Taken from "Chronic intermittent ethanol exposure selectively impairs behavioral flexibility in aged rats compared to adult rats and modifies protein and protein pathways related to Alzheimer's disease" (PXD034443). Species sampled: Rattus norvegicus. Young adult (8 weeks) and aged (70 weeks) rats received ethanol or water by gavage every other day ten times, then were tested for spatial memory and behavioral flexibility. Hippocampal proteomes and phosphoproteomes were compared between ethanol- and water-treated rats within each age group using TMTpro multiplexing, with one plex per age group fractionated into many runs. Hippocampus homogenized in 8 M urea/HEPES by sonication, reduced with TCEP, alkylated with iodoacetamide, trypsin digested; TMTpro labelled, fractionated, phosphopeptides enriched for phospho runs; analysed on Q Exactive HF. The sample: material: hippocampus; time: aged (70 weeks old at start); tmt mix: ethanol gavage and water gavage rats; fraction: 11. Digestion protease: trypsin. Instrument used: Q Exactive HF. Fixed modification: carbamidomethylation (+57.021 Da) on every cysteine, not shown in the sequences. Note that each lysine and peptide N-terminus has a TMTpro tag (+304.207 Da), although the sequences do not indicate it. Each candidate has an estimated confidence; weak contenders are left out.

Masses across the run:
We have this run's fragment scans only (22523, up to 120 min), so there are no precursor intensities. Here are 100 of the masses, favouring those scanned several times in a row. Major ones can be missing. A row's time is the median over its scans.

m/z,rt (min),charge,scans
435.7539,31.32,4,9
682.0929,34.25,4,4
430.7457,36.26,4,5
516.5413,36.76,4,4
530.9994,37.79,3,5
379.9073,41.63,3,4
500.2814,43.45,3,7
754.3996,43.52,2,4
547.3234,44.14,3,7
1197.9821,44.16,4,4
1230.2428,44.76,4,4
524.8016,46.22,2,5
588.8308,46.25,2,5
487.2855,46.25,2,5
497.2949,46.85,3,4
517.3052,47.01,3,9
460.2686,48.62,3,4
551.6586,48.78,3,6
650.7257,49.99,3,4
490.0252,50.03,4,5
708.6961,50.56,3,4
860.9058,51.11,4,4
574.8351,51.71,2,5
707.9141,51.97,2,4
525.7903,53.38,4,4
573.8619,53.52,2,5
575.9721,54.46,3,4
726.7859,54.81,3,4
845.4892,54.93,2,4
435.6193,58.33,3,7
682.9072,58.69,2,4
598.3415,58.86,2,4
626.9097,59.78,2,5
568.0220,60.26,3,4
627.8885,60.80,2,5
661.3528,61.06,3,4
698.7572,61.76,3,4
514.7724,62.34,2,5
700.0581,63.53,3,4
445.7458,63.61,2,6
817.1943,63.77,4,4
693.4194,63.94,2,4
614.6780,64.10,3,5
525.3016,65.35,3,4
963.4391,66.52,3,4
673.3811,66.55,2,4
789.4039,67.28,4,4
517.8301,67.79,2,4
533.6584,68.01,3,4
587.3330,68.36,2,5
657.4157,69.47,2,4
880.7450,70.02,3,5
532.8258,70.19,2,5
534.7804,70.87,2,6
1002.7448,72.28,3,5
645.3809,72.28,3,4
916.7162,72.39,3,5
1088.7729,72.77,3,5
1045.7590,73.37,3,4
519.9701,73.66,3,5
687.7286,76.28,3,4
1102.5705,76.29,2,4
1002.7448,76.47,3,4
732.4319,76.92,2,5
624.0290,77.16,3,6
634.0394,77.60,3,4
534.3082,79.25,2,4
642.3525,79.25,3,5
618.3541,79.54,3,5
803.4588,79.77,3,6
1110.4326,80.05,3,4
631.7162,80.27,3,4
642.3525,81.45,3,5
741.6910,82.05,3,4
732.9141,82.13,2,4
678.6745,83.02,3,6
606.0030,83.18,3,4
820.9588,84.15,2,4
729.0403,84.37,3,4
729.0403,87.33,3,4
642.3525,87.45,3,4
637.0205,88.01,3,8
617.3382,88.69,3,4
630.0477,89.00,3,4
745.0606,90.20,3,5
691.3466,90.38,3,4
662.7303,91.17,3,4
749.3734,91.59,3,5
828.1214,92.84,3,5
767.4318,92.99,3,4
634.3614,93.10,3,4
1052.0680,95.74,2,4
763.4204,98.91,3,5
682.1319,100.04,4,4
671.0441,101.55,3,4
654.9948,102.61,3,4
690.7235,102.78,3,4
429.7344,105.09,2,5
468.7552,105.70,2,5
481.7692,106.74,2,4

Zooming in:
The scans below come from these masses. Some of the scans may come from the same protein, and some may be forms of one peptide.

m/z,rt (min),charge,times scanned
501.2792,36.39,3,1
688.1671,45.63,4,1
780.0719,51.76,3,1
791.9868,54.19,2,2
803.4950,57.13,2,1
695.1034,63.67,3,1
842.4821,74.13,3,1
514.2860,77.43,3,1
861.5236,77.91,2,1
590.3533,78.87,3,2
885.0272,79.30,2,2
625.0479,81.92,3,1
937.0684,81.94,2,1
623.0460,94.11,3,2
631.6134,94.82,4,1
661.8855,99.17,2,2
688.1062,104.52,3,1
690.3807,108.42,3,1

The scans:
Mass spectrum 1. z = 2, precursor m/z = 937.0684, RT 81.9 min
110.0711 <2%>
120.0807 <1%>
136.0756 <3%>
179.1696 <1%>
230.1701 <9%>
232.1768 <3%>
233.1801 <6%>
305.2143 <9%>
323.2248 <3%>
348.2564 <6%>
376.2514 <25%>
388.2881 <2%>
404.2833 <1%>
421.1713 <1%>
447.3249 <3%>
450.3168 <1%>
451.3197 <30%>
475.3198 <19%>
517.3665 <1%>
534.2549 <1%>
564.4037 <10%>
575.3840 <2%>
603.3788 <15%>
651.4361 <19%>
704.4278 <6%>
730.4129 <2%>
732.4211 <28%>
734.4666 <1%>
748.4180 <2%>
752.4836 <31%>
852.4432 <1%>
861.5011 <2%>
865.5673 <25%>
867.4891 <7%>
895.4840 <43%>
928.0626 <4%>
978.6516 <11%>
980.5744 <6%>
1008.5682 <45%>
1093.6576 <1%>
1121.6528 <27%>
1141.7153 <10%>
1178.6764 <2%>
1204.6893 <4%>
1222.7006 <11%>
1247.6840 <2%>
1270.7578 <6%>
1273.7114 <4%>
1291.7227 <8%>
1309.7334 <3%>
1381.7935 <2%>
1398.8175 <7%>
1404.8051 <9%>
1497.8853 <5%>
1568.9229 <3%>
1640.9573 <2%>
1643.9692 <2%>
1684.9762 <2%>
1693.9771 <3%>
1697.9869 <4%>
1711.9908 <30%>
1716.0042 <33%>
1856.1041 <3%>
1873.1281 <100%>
Peak annotations: {"imm(Y)": 136.0756, "tag ion": 305.2143, "a1": 348.2564, "b1": 376.2514, "int. QEY": 421.1713, "a2": 447.3249, "y1": 451.3197, "b2": 475.3198, "int. QEYI": 534.2549, "y2": 564.4037, "a3": 575.3840, "b3": 603.3788, "y3": 651.4361, "a4": 704.4278, "b4": 732.4211, "y4-18": 734.4666, "y4": 752.4836, "y5": 865.5673, "a5": 867.4891, "b5": 895.4840, "parent-18^2+": 928.0626, "y6": 978.6516, "a6": 980.5744, "b6": 1008.5682, "a7": 1093.6576, "b7": 1121.6528, "y7": 1141.7153, "b8-18": 1204.6893, "b8": 1222.7006, "y8": 1270.7578, "b9-18": 1291.7227, "b9": 1309.7334, "y9-17": 1381.7935, "y9": 1398.8175, "b10-18": 1404.8051, "y10": 1497.8853, "parent": 1873.1281}
Top hit: AVQEYIITSIK (99%)

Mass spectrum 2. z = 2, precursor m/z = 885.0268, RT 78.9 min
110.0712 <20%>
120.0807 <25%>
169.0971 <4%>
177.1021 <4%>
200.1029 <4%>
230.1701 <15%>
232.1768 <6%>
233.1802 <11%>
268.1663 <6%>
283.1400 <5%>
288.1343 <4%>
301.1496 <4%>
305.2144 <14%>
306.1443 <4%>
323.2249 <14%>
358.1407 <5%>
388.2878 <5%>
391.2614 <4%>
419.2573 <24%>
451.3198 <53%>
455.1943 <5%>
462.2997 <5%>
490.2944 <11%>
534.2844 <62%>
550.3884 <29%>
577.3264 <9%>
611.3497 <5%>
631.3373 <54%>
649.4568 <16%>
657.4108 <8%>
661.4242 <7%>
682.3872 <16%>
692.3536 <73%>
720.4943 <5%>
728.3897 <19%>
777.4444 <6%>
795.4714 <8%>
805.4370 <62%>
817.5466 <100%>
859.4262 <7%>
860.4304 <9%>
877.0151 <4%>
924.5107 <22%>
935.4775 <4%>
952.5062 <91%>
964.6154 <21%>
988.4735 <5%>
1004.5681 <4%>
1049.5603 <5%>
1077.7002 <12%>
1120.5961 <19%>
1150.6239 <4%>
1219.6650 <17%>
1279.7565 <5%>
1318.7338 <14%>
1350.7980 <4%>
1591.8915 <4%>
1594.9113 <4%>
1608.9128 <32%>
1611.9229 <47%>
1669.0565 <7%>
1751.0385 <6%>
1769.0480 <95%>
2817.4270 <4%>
Peak annotations: {"imm(F)": 120.0807, "int. PA": 169.0971, "int. PAV": 268.1663, "tag ion": 305.2144, "a1": 391.2614, "b1": 419.2573, "y1": 451.3198, "a2": 462.2997, "b2": 490.2944, "y2": 550.3884, "b3": 577.3264, "y3": 649.4568, "b4": 692.3536, "y4": 720.4943, "a5": 777.4444, "b5": 805.4370, "y5": 817.5466, "a6": 924.5107, "b6-17": 935.4775, "b6": 952.5062, "y6": 964.6154, "b7": 1049.5603, "y7": 1077.7002, "b8": 1120.5961, "b9": 1219.6650, "y9": 1279.7565, "b10": 1318.7338, "y10": 1350.7980, "parent": 1769.0480}
Top hit: NASDLFPAVVK (99%)

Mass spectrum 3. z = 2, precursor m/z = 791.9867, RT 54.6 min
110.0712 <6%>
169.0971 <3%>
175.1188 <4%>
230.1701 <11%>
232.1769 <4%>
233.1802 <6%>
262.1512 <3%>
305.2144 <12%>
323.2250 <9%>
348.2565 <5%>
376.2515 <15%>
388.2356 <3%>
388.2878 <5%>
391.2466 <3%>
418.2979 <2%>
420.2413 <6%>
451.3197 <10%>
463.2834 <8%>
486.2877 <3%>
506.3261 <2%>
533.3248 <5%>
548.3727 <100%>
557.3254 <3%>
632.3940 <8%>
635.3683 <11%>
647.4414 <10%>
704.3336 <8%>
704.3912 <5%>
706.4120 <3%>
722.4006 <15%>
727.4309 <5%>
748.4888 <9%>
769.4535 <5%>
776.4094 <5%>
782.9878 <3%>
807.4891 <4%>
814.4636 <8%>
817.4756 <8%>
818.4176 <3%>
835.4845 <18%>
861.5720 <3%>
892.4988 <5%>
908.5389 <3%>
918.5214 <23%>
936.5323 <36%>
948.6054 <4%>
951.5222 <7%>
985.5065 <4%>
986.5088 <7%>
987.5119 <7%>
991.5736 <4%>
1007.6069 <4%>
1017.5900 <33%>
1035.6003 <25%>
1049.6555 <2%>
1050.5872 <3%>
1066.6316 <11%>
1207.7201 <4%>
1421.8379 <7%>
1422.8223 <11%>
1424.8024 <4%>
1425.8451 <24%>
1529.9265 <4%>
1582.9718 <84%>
Peak annotations: {"tag ion": 305.2144, "a1": 348.2565, "b1": 376.2515, "y1": 451.3197, "b2": 463.2834, "a3": 506.3261, "y2": 548.3727, "b4": 635.3683, "y3": 647.4414, "b5-18": 704.3912, "b5": 722.4006, "y4": 748.4888, "parent-18^2+": 782.9878, "a6": 807.4891, "b6-18": 817.4756, "b6": 835.4845, "y5": 861.5720, "a7": 908.5389, "b7-18": 918.5214, "b7": 936.5323, "y6": 948.6054, "a8": 1007.6069, "b8-18": 1017.5900, "b8": 1035.6003, "y7": 1049.6555, "y9": 1207.7201, "parent": 1582.9718}
Top hit: ASATSLTVPK (99%)

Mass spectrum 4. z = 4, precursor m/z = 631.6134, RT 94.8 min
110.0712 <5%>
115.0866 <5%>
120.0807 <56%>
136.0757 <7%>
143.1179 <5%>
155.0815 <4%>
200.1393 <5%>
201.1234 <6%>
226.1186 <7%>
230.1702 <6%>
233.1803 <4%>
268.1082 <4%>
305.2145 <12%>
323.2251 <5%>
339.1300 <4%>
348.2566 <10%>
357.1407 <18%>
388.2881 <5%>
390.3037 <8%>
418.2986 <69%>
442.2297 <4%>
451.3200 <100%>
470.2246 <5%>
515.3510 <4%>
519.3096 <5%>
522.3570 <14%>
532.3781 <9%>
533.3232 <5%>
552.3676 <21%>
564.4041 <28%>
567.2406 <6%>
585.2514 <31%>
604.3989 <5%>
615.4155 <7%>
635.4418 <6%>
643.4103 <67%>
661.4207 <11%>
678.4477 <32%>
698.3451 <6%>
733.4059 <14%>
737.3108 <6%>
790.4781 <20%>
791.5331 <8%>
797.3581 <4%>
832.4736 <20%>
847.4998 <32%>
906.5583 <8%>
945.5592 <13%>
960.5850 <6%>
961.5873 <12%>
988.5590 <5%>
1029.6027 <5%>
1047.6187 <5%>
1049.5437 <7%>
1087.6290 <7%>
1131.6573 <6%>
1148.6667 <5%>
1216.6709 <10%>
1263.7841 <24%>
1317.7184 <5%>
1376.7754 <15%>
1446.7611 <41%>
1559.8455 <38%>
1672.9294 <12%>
Peak annotations: {"imm(F)": 120.0807, "int. PG": 155.0815, "int. IS": 201.1234, "int. PQ": 226.1186, "tag ion": 305.2145, "int. PGSD": 357.1407, "a1": 390.3037, "b1": 418.2986, "y1": 451.3200, "int. PGSDL": 470.2246, "b2": 515.3510, "y2": 564.4041, "int. PGSDLD": 585.2514, "a3": 615.4155, "b3": 643.4103, "y3-17": 661.4207, "y3": 678.4477, "b4": 790.4781, "y4": 791.5331, "b5": 847.4998, "y5": 906.5583, "b6": 960.5850, "b7-18": 1029.6027, "b7": 1047.6187, "b8": 1148.6667}
Top hit: LPQFGISTPGSDLDINIK (99%)

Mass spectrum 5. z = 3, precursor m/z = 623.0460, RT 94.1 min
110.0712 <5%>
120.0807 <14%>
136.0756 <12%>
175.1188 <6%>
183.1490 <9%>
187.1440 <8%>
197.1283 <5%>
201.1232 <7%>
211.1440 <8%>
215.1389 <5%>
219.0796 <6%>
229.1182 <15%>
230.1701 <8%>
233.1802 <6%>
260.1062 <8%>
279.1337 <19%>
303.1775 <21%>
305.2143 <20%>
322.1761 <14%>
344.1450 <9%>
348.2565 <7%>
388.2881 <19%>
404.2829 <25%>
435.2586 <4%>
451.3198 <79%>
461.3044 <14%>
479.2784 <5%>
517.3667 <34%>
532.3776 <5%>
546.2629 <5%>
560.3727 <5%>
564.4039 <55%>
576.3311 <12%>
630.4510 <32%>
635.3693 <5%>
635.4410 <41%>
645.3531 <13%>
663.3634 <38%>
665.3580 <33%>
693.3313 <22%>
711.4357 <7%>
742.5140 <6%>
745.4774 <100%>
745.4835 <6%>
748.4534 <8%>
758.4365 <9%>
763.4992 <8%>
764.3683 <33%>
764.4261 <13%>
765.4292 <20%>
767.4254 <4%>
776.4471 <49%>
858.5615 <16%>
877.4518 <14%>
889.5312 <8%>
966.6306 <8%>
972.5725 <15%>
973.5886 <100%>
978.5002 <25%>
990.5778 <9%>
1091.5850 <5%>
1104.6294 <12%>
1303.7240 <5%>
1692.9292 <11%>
Peak annotations: {"int. LD-28": 201.1232, "int. LD": 229.1182, "int. MQ": 260.1062, "tag ion": 305.2143, "int. DLD": 344.1450, "b1": 404.2829, "y1": 451.3198, "b2": 517.3667, "y2": 564.4039, "b3": 630.4510, "y3": 635.4410, "b4": 745.4774, "y4-18": 745.4835, "y4": 763.4992, "b5": 858.5615, "b6": 973.5886, "b7": 1104.6294, "b9": 1303.7240}
Top hit: VLLDLDMQAIK (99%)

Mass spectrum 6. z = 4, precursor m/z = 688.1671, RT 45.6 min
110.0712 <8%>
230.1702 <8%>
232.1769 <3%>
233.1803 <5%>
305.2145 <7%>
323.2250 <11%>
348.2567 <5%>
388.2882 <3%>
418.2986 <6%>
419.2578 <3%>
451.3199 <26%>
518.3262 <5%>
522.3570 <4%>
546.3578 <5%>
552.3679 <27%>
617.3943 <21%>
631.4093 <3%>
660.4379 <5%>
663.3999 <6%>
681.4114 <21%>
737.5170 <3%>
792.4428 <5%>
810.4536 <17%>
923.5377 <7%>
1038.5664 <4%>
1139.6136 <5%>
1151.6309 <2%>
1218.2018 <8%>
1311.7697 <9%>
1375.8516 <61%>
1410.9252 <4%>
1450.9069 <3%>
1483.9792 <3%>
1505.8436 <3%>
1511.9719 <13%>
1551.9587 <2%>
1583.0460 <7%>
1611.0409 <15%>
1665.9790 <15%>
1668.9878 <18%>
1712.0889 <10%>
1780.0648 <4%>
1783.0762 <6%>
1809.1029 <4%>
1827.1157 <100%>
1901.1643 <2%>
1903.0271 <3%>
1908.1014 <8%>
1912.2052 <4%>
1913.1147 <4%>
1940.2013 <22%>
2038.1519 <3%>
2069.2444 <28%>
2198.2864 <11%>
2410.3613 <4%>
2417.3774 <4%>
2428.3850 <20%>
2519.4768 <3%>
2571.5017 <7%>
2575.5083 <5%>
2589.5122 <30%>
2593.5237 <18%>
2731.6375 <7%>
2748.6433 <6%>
Peak annotations: {"tag ion": 305.2145, "y1": 451.3199, "y2": 552.3679, "y3-18": 663.3999, "y3": 681.4114, "b1": 737.5170, "y4-18": 792.4428, "y4": 810.4536, "y5": 923.5377, "y6": 1038.5664, "y7": 1139.6136, "b5": 1410.9252, "a6": 1483.9792, "b6": 1511.9719, "a7": 1583.0460, "b7": 1611.0409, "b8": 1712.0889, "b9-18": 1809.1029, "b9": 1827.1157, "a10": 1912.2052, "b10": 1940.2013, "b11": 2069.2444, "b12": 2198.2864}
Top hit: KKGPSTVTDLEETK (99%)

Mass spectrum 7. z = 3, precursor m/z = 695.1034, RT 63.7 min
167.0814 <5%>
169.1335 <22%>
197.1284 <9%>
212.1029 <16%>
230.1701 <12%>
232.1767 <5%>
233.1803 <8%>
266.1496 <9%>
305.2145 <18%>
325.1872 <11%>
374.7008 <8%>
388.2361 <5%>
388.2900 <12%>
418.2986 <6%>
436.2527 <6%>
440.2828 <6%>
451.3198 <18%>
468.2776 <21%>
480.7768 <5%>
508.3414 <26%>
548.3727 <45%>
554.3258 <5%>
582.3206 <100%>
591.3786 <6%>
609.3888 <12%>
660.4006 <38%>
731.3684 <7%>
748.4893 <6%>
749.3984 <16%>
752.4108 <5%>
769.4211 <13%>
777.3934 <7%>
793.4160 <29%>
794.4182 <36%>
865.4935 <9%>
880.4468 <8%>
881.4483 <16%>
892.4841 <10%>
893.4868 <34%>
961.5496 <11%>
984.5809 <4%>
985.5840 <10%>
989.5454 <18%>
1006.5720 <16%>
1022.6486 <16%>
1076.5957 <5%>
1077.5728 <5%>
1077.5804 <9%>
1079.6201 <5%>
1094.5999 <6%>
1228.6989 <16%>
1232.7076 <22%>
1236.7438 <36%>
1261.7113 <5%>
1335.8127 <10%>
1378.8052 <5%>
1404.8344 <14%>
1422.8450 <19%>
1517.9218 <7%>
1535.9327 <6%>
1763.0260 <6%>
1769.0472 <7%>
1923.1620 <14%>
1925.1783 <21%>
Peak annotations: {"tag ion": 305.2145, "b1": 418.2986, "y1": 451.3198, "y2": 548.3727, "y4": 748.4893, "b4": 1022.6486, "b6": 1236.7438, "b7": 1335.8127, "b8-18": 1404.8344, "b8": 1422.8450, "b9-18": 1517.9218, "b9": 1535.9327}
Top hit: IKGDVDVSLPK (99%)

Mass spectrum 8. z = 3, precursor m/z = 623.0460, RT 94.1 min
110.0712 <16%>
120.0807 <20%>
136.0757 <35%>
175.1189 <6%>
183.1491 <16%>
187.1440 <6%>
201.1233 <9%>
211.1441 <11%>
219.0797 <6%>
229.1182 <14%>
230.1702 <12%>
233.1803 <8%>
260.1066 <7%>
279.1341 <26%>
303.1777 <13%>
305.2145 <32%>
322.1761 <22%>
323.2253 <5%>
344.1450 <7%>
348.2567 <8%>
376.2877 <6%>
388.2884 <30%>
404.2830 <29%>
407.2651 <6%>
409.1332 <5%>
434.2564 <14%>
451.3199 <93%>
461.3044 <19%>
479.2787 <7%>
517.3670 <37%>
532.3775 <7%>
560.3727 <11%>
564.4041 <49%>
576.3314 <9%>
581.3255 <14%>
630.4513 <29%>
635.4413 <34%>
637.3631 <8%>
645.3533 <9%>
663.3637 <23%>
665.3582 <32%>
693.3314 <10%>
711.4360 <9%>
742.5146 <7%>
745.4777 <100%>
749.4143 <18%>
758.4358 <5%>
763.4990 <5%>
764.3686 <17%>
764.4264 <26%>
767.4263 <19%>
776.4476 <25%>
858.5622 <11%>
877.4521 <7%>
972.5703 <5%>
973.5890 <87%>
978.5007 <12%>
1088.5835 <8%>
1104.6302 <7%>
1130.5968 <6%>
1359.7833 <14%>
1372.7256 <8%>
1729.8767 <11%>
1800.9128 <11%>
The same precursor as scan 5 and at about the same time. Recurring here: that scan's b4, b5, b6, b7, y1, y2, y3 and y4.
Peak annotations: {"int. LD-28": 201.1233, "int. LD": 229.1182, "int. MQ": 260.1066, "tag ion": 305.2145, "int. DLD": 344.1450, "a1": 376.2877, "b1": 404.2830, "y1": 451.3199, "b2": 517.3670, "y2": 564.4041, "b3": 630.4513, "y3": 635.4413, "b4": 745.4777, "y4": 763.4990, "b5": 858.5622, "b6": 973.5890, "b7": 1104.6302}
Top hit: VLLDLDMQAIK (99%)

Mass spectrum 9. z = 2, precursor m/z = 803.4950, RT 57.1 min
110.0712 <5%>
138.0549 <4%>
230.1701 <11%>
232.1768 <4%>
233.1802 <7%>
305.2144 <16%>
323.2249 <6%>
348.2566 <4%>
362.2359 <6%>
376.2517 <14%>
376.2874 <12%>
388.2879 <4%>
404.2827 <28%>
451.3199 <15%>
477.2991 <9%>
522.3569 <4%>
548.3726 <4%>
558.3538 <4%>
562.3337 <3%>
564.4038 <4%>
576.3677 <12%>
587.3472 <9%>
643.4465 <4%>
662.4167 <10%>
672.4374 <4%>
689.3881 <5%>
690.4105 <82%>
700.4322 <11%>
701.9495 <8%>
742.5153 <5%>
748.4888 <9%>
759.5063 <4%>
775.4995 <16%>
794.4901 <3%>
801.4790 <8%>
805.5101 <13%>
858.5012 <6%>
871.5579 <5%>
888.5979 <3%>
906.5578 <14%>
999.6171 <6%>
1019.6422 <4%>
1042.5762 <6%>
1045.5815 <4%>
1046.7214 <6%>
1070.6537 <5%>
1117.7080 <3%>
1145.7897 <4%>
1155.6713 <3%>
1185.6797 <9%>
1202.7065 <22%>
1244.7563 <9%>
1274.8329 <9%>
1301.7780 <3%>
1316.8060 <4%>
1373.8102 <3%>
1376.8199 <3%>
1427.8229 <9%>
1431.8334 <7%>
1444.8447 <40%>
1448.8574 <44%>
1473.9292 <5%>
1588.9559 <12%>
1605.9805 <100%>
Peak annotations: {"tag ion": 305.2144, "b1": 362.2359, "y1": 451.3199, "y2": 564.4038, "b3": 587.3472, "a4": 672.4374, "b4": 700.4322, "y4": 748.4888, "parent-18^2+": 794.4901, "b5": 801.4790, "y5": 805.5101, "b6": 858.5012, "y6": 906.5578, "y7": 1019.6422, "b8": 1042.5762, "b9": 1155.6713, "y9": 1244.7563, "parent": 1605.9805}
Top hit: GPQITGPSLK (99%)

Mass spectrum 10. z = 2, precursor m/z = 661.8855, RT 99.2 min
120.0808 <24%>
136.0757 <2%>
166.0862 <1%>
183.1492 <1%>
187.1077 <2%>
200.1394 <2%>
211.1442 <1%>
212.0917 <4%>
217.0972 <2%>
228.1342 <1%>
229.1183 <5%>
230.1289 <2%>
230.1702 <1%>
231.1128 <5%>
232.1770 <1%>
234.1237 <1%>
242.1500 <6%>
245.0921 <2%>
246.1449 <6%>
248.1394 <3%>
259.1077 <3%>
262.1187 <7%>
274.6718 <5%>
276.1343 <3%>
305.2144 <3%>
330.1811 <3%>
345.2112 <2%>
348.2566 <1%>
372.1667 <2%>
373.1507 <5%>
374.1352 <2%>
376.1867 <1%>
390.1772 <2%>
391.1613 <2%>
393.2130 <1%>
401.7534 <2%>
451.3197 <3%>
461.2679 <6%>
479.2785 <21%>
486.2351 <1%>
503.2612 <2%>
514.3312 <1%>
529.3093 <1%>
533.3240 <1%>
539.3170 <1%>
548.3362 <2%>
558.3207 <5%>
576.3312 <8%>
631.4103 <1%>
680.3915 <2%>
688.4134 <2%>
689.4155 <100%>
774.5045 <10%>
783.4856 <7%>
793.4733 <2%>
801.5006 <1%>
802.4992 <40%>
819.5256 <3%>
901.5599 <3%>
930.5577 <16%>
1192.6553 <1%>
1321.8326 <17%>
Peak annotations: {"imm(F)": 120.0808, "int. PL-28": 183.1492, "int. PL": 211.1442, "y2-18": 228.1342, "y2-17": 229.1183, "int. FN-28": 234.1237, "int. IQ": 242.1500, "y2": 246.1449, "int. QF-28": 248.1394, "int. FN": 262.1187, "int. QF": 276.1343, "tag ion": 305.2144, "y3-17": 376.1867, "int. QFN": 390.1772, "y3": 393.2130, "b2-18": 461.2679, "b2": 479.2785, "y4-18": 503.2612, "a3": 548.3362, "b3-18": 558.3207, "b3": 576.3312, "b4": 689.4155, "a5": 774.5045, "b5": 802.4992, "b6": 930.5577}
Top hit: SSPLIQFNL (99%)

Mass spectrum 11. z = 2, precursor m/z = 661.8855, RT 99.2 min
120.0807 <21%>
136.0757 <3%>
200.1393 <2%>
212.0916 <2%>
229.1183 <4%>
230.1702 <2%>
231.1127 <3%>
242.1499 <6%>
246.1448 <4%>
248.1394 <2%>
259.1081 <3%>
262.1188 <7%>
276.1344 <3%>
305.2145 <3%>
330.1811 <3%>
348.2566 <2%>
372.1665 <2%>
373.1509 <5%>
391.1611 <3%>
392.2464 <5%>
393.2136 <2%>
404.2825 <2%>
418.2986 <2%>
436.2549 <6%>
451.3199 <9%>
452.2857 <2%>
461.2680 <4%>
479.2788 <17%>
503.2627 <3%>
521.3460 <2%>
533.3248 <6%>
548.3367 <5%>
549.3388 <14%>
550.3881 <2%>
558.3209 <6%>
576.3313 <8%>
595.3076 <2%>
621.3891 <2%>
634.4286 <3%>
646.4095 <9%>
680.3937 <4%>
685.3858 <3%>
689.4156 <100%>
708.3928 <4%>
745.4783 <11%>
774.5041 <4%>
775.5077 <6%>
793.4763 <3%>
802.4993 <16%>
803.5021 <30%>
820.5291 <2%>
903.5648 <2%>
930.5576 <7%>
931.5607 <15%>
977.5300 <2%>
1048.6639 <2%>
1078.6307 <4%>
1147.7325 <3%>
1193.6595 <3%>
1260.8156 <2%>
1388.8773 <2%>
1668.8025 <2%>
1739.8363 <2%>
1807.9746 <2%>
The same precursor as scan 10 and at about the same time. The peaks in common include that scan's b2, b3, b4, b5, b6, y2 and y3.
Peak annotations: {"imm(F)": 120.0807, "y2-17": 229.1183, "int. IQ": 242.1499, "y2": 246.1448, "int. QF-28": 248.1394, "int. FN": 262.1188, "int. QF": 276.1344, "tag ion": 305.2145, "b1": 392.2464, "y3": 393.2136, "int. PLIQ": 452.2857, "b2-18": 461.2680, "b2": 479.2788, "y4-18": 503.2627, "a3": 548.3367, "b3-18": 558.3209, "b3": 576.3313, "b4": 689.4156, "a5": 774.5041, "b5": 802.4993, "b6": 930.5576}
Top hit: SSPLIQFNL (99%)

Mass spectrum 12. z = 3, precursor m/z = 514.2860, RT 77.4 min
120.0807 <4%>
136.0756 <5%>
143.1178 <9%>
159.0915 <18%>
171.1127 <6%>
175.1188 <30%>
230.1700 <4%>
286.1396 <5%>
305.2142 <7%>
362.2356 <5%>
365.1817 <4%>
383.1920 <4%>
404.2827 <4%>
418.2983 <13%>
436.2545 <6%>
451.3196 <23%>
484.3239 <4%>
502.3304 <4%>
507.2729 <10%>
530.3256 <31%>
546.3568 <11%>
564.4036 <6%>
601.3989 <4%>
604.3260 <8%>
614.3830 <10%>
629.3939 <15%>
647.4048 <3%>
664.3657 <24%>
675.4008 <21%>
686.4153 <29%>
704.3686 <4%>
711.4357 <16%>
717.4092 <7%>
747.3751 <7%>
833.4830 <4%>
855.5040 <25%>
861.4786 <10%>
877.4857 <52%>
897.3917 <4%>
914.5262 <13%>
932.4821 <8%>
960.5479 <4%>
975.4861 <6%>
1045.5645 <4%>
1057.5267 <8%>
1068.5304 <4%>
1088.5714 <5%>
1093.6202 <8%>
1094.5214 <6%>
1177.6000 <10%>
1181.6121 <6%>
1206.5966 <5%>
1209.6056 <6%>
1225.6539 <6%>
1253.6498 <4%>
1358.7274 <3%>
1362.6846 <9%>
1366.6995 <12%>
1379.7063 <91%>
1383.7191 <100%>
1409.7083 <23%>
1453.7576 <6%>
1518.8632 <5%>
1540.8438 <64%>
Peak annotations: {"y1": 175.1188, "tag ion": 305.2142, "b1": 436.2545, "y4": 484.3239, "y8": 855.5040, "y9-17": 975.4861, "b7": 1057.5267, "y10-17": 1088.5714, "a9": 1225.6539, "b9": 1253.6498, "parent": 1540.8438}
Top hit: MIDLSGNPVLR, carrying a sodium ion in place of a proton (+21.982 Da) at an undetermined site (25%)

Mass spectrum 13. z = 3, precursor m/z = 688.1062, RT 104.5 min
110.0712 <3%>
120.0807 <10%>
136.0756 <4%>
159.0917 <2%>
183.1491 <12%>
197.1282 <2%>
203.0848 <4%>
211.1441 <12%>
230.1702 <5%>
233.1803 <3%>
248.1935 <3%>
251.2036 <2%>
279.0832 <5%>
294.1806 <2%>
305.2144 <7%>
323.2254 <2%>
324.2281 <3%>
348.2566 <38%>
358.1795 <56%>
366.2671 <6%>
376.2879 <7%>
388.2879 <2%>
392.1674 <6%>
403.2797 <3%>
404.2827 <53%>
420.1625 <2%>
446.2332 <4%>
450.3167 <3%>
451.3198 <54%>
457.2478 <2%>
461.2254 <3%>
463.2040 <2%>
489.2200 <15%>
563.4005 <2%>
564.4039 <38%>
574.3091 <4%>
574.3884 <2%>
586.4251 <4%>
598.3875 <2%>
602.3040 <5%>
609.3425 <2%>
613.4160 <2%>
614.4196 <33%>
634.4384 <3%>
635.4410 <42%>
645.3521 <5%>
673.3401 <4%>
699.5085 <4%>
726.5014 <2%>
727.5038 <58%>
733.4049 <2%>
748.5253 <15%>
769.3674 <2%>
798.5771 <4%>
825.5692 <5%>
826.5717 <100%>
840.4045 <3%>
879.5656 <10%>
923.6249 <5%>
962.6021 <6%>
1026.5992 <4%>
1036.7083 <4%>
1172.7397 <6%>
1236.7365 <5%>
Peak annotations: {"int. PI-28": 183.1491, "int. VP": 197.1282, "int. PI": 211.1441, "int. M[+15.9949]M": 279.0832, "tag ion": 305.2144, "int. PII": 324.2281, "int. PIM[+15.9949]": 358.1795, "a1": 376.2879, "int. IM[+15.9949]M": 392.1674, "b1": 404.2827, "y1": 451.3198, "int. VPIM[+15.9949]": 457.2478, "int. M[+15.9949]MLA": 463.2040, "int. PIM[+15.9949]M": 489.2200, "y2": 564.4039, "a3": 586.4251, "int. PIM[+15.9949]ML": 602.3040, "b3": 614.4196, "y3": 635.4410, "int. PIM[+15.9949]MLA": 673.3401, "a4": 699.5085, "b4": 727.5038, "y4": 748.5253, "a5": 798.5771, "b5": 826.5717, "y5": 879.5656, "b6": 923.6249, "y6-64": 962.6021, "y6": 1026.5992, "b7": 1036.7083, "y8-64": 1172.7397, "y8": 1236.7365}
Top hit: VPIIVPIM[+15.9949]MLAIK (98%)

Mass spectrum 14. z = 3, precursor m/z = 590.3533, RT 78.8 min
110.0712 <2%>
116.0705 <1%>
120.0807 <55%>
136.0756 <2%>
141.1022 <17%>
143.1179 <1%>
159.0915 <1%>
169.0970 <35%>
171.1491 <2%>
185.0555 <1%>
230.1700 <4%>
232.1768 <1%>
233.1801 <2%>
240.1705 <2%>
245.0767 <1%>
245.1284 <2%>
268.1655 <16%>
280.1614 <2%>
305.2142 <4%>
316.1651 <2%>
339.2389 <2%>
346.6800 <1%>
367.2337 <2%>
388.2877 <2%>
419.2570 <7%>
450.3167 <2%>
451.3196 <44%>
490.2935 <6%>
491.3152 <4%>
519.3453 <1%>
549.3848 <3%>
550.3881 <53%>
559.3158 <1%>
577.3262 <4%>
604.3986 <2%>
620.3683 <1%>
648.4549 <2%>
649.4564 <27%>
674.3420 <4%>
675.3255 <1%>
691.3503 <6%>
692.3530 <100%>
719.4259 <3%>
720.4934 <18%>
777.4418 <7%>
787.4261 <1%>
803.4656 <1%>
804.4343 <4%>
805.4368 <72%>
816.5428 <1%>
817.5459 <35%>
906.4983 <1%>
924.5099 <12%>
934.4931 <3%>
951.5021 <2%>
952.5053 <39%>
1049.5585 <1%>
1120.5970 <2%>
Same neutral mass as scan 2, in a different charge state and at about the same time. Shared peaks include that scan's b6, b7, b8, y1, y2, y3, y4 and y5.
Peak annotations: {"imm(F)": 120.0807, "int. PA-28": 141.1022, "int. PA": 169.0970, "int. FP": 245.1284, "int. PAV": 268.1655, "tag ion": 305.2142, "int. FPA": 316.1651, "int. PAVV": 367.2337, "b1": 419.2570, "y1": 451.3196, "b2": 490.2935, "y2": 550.3881, "b3-18": 559.3158, "b3": 577.3262, "y3": 649.4564, "b4-18": 674.3420, "b4-17": 675.3255, "b4": 692.3530, "y4": 720.4934, "a5": 777.4418, "b5-18": 787.4261, "b5": 805.4368, "y5": 817.5459, "a6": 924.5099, "b6-18": 934.4931, "b6": 952.5053, "b7": 1049.5585, "b8": 1120.5970}
Top hit: NASDLFPAVVK (99%)

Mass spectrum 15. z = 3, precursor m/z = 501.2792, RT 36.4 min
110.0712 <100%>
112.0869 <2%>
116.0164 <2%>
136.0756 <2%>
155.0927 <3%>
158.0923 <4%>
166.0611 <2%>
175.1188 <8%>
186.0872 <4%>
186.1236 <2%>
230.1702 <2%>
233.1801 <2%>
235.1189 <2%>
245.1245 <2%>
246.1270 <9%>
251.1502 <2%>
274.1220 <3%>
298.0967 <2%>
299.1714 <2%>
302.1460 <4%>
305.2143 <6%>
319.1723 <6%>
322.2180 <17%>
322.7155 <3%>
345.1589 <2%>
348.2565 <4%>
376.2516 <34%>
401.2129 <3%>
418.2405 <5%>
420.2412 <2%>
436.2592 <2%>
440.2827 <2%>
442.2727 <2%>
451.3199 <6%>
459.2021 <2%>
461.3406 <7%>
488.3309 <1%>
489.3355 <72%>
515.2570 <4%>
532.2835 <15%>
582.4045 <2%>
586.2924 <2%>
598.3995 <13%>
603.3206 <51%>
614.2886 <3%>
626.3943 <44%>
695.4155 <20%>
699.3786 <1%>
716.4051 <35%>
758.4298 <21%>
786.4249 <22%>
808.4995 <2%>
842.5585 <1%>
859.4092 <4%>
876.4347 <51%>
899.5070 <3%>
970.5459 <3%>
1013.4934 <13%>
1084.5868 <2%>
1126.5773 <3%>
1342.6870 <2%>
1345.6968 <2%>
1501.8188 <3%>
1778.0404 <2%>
Peak annotations: {"imm(H)": 110.0712, "imm(R-17)": 112.0869, "y1-17": 158.0923, "y1": 175.1188, "int. AN": 186.0872, "y2-17": 245.1245, "int. CI-28": 246.1270, "int. LH": 251.1502, "int. CI": 274.1220, "int. HC": 298.0967, "int. IAN": 299.1714, "y3-17": 302.1460, "tag ion": 305.2143, "y3": 319.1723, "int. CIA": 345.1589, "a1": 348.2565, "b1": 376.2516, "y4-17": 401.2129, "y4": 418.2405, "int. CIAN": 459.2021, "a2": 461.3406, "b2": 489.3355, "y5-17": 515.2570, "y5": 532.2835, "y6-17": 586.2924, "a3": 598.3995, "y6": 603.3206, "b3": 626.3943, "y7-17": 699.3786, "y7": 716.4051, "a4": 758.4298, "b4": 786.4249, "y8-17": 859.4092, "y8": 876.4347, "b5": 899.5070, "b6": 970.5459, "y9": 1013.4934, "b7": 1084.5868, "y10": 1126.5773, "parent": 1501.8188}
Top hit: ALHCIANVGSR (99%)

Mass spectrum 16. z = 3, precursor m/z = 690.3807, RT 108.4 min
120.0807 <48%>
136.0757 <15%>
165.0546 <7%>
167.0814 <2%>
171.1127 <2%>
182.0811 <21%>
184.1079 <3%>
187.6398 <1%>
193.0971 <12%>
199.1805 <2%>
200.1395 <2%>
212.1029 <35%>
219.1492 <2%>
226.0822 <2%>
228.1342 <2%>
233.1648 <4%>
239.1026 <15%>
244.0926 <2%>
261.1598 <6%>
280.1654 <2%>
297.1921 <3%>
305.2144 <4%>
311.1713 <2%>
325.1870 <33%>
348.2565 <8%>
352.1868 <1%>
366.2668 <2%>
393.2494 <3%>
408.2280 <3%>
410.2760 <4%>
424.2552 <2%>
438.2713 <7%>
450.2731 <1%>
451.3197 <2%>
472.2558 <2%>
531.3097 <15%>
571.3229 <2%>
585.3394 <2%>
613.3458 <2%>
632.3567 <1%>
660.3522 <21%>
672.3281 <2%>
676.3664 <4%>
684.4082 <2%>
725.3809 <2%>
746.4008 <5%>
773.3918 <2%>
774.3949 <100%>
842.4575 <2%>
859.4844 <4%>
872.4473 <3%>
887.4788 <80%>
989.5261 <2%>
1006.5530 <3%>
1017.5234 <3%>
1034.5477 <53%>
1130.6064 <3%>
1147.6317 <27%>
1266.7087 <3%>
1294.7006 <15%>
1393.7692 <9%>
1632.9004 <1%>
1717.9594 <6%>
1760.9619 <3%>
Peak annotations: {"imm(F)": 120.0807, "imm(Y)": 136.0757, "int. IG": 171.1127, "y1": 182.0811, "int. PN-28": 184.1079, "int. NI-28": 200.1395, "int. PN": 212.1029, "int. EN-18": 226.0822, "int. NI": 228.1342, "int. IF-28": 233.1648, "y2": 239.1026, "int. EN": 244.0926, "int. IF": 261.1598, "tag ion": 305.2144, "int. VPN": 311.1713, "int. PNL": 325.1870, "y3": 352.1868, "int. FLF": 408.2280, "int. VPNL": 424.2552, "int. PNLI": 438.2713, "b2": 531.3097, "a3": 632.3567, "b3": 660.3522, "y6": 676.3664, "a4": 746.4008, "b4": 774.3949, "a5": 859.4844, "b5": 887.4788, "a6": 1006.5530, "b6-17": 1017.5234, "b6": 1034.5477, "b7-17": 1130.6064, "b7": 1147.6317, "a8": 1266.7087, "b8": 1294.7006, "b9": 1393.7692, "b12": 1717.9594}
Top hit: PEENIFLFVPNLIGY (99%)

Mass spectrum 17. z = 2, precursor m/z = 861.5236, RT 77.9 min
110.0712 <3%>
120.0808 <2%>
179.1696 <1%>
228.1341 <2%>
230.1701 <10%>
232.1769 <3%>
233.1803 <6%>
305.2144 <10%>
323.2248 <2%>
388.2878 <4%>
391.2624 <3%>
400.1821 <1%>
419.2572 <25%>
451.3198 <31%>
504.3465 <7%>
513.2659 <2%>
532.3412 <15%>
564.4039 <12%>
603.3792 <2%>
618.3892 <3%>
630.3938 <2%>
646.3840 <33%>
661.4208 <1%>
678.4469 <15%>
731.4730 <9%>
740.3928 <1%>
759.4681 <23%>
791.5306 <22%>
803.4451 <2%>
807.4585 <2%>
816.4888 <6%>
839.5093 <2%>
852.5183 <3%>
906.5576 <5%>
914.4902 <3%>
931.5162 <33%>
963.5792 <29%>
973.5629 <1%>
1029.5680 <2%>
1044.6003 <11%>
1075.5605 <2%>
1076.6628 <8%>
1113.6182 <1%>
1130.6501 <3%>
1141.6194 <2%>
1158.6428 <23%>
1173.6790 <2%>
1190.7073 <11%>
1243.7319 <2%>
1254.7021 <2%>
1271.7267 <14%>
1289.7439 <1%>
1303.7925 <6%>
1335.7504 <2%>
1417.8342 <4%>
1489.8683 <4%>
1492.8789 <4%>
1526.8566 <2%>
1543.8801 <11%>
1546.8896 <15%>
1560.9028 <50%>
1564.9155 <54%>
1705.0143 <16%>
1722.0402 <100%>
Peak annotations: {"int. IN": 228.1341, "tag ion": 305.2144, "a1": 391.2624, "int. NIGD": 400.1821, "b1": 419.2572, "y1": 451.3198, "a2": 504.3465, "b2": 532.3412, "y2": 564.4039, "a3": 618.3892, "b3": 646.3840, "y3-17": 661.4208, "y3": 678.4469, "a4": 731.4730, "b4": 759.4681, "y4": 791.5306, "b5": 816.4888, "parent-18^2+": 852.5183, "y5": 906.5576, "b6-17": 914.4902, "b6": 931.5162, "y6": 963.5792, "b7": 1044.6003, "y7": 1076.6628, "a8": 1130.6501, "b8-17": 1141.6194, "b8": 1158.6428, "y8-17": 1173.6790, "y8": 1190.7073, "a9": 1243.7319, "b9-17": 1254.7021, "b9": 1271.7267, "y9": 1303.7925, "parent": 1722.0402}
Top hit: NINIGDLNIK (99%)

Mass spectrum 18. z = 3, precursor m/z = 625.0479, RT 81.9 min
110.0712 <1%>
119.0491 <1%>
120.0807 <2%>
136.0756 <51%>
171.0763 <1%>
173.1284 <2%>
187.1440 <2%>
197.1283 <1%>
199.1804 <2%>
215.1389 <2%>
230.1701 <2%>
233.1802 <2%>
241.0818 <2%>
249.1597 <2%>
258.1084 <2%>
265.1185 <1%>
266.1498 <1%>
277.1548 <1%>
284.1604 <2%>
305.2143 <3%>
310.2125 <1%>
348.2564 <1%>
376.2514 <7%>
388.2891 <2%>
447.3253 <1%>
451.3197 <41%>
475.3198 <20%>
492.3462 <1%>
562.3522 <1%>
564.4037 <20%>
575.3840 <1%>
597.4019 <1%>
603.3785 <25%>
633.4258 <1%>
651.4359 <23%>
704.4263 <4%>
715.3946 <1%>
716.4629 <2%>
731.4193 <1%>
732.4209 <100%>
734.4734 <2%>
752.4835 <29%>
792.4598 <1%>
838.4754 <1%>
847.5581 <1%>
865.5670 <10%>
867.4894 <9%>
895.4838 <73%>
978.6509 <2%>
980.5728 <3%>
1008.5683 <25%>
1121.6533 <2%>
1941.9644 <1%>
The same neutral mass as scan 1, at another charge and at about the same time. Shared peaks include that scan's b6, b7, y1, y2, y3, y4, y5 and y6.
Peak annotations: {"imm(Y)": 136.0756, "int. IT-28": 187.1440, "int. IT-18": 197.1283, "int. IT": 215.1389, "int. YI-28": 249.1597, "int. QE": 258.1084, "int. YI": 277.1548, "tag ion": 305.2143, "a1": 348.2564, "b1": 376.2514, "a2": 447.3253, "y1": 451.3197, "b2": 475.3198, "y7-18^2+": 562.3522, "y2": 564.4037, "a3": 575.3840, "b3": 603.3785, "y3-18": 633.4258, "y3": 651.4359, "a4": 704.4263, "b4-17": 715.3946, "b4": 732.4209, "y4-18": 734.4734, "y4": 752.4835, "y5-18": 847.5581, "y5": 865.5670, "a5": 867.4894, "b5": 895.4838, "y6": 978.6509, "a6": 980.5728, "b6": 1008.5683, "b7": 1121.6533}
Top hit: AVQEYIITSIK (99%)

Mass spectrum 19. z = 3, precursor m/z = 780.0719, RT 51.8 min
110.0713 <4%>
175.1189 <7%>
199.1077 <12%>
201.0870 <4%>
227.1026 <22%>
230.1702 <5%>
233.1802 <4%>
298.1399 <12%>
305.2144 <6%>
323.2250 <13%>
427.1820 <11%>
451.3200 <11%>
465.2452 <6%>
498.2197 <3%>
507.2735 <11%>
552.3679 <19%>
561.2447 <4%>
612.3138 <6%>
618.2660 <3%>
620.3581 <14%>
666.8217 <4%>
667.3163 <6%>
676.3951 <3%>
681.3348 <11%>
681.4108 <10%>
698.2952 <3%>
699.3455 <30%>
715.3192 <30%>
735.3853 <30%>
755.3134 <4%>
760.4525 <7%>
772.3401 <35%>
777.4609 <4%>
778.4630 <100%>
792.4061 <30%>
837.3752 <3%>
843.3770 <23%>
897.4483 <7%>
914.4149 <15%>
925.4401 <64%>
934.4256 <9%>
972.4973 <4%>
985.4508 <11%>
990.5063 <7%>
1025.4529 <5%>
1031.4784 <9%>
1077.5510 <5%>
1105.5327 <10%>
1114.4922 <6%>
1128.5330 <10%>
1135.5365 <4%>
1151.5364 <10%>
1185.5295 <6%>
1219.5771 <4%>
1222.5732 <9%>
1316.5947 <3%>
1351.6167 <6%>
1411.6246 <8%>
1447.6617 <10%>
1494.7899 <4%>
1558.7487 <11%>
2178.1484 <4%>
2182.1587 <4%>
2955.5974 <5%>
Peak annotations: {"tag ion": 305.2144, "y1": 451.3200, "b2": 507.2735, "y2": 552.3679, "b3": 620.3581, "y3": 681.4108, "b4": 735.3853, "y4-18": 760.4525, "y4": 778.4630, "b5": 792.4061, "b7-18": 972.4973, "b7": 990.5063, "b8": 1105.5327, "b9": 1219.5771, "b10-17": 1316.5947, "b11": 1447.6617}
Top hit: SDLN[+0.9840]GPTDNNNIPETK (99%)

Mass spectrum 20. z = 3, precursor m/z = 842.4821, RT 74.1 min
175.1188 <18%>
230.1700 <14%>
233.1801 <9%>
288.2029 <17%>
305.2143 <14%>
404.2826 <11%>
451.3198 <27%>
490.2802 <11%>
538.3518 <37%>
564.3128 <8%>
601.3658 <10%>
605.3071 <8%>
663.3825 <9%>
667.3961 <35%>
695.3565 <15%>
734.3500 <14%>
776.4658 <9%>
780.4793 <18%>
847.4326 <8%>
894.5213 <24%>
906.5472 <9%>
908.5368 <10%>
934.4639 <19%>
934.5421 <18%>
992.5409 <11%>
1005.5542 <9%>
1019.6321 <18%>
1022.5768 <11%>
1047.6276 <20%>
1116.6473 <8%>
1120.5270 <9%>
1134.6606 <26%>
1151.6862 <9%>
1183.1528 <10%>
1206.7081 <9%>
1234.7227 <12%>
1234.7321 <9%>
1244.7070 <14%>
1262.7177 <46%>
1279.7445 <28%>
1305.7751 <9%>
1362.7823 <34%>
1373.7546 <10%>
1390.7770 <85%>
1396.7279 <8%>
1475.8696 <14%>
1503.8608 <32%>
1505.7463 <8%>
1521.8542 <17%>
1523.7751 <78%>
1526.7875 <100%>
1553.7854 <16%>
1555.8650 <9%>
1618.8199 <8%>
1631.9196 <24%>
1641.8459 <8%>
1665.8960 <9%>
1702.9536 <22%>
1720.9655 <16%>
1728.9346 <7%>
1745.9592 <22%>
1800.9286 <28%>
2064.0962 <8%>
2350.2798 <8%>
Peak annotations: {"tag ion": 305.2143, "y1": 451.3198, "y2": 538.3518, "y3": 667.3961, "y4": 780.4793, "y5": 894.5213, "a6": 906.5472, "b6": 934.5421, "y6-17": 1005.5542, "a7": 1019.6321, "y6": 1022.5768, "b7": 1047.6276, "b8-18": 1116.6473, "b8": 1134.6606, "a9": 1234.7227, "b9-18": 1244.7070, "b9": 1262.7177, "a10": 1362.7823, "b10-17": 1373.7546, "b10": 1390.7770, "a11": 1475.8696, "b11": 1503.8608, "b12": 1631.9196, "y12-18": 1720.9655, "b13-17": 1728.9346, "b13": 1745.9592}
Top hit: RPSAAFISQQLQNLESK (99%)

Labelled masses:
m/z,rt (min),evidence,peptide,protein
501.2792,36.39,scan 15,ALHCIANVGSR,Ap2a2
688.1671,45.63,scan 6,KKGPSTVTDLEETK,Ap2a2
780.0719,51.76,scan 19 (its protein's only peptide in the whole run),SDLN[+0.9840]GPTDNNNIPETK,Apba2 (rests on one peptide)
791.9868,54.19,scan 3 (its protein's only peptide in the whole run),ASATSLTVPK,Tapbp (rests on one peptide)
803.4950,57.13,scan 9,GPQITGPSLK,Ahnak
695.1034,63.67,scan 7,IKGDVDVSLPK,Ahnak
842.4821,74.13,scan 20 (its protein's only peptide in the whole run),RPSAAFISQQLQNLESK,Adgrg1 (rests on one peptide)
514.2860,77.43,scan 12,"MIDLSGNPVLR plus a sodium ion in place of a proton (+21.982 Da), site not determined (only a guess)","Cdipt, if the peptide is right"
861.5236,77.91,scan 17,NINIGDLNIK,Ap3s2
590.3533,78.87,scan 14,NASDLFPAVVK,Ap3b2
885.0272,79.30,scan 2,NASDLFPAVVK,Ap3b2
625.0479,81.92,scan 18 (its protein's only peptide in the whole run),AVQEYIITSIK,KIAA1549 homolog (D3Z9D0) (rests on one peptide)
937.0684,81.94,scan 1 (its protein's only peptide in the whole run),AVQEYIITSIK,KIAA1549 homolog (D3Z9D0) (rests on one peptide)
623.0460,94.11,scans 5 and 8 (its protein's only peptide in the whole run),VLLDLDMQAIK,Abca5 (rests on one peptide)
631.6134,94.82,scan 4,LPQFGISTPGSDLDINIK,Ahnak
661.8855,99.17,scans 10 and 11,SSPLIQFNL,Ap2a2
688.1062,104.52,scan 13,VPIIVPIM[+15.9949]MLAIK,Ap3b2
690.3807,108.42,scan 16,PEENIFLFVPNLIGY,Cdipt

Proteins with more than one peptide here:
- Scans 2, 13 and 14: 2 peptides of AP-3 complex subunit beta (Ap3b2, A0ABK0LE23). These scans cover residues 113-123 and 182-194 of its 1125 residues.
- Scans 4, 7 and 9: 3 peptides of AHNAK nucleoprotein (Ahnak, A0ABK0LFP9). These scans cover residues 413-422, 2412-2422 and 5210-5227 of its 5678 residues.
- Scans 6, 10, 11 and 15: 3 peptides of AP-2 complex subunit alpha-2 (Ap2a2, P18484). These scans cover residues 131-141, 516-524 and 618-631 of its 938 residues.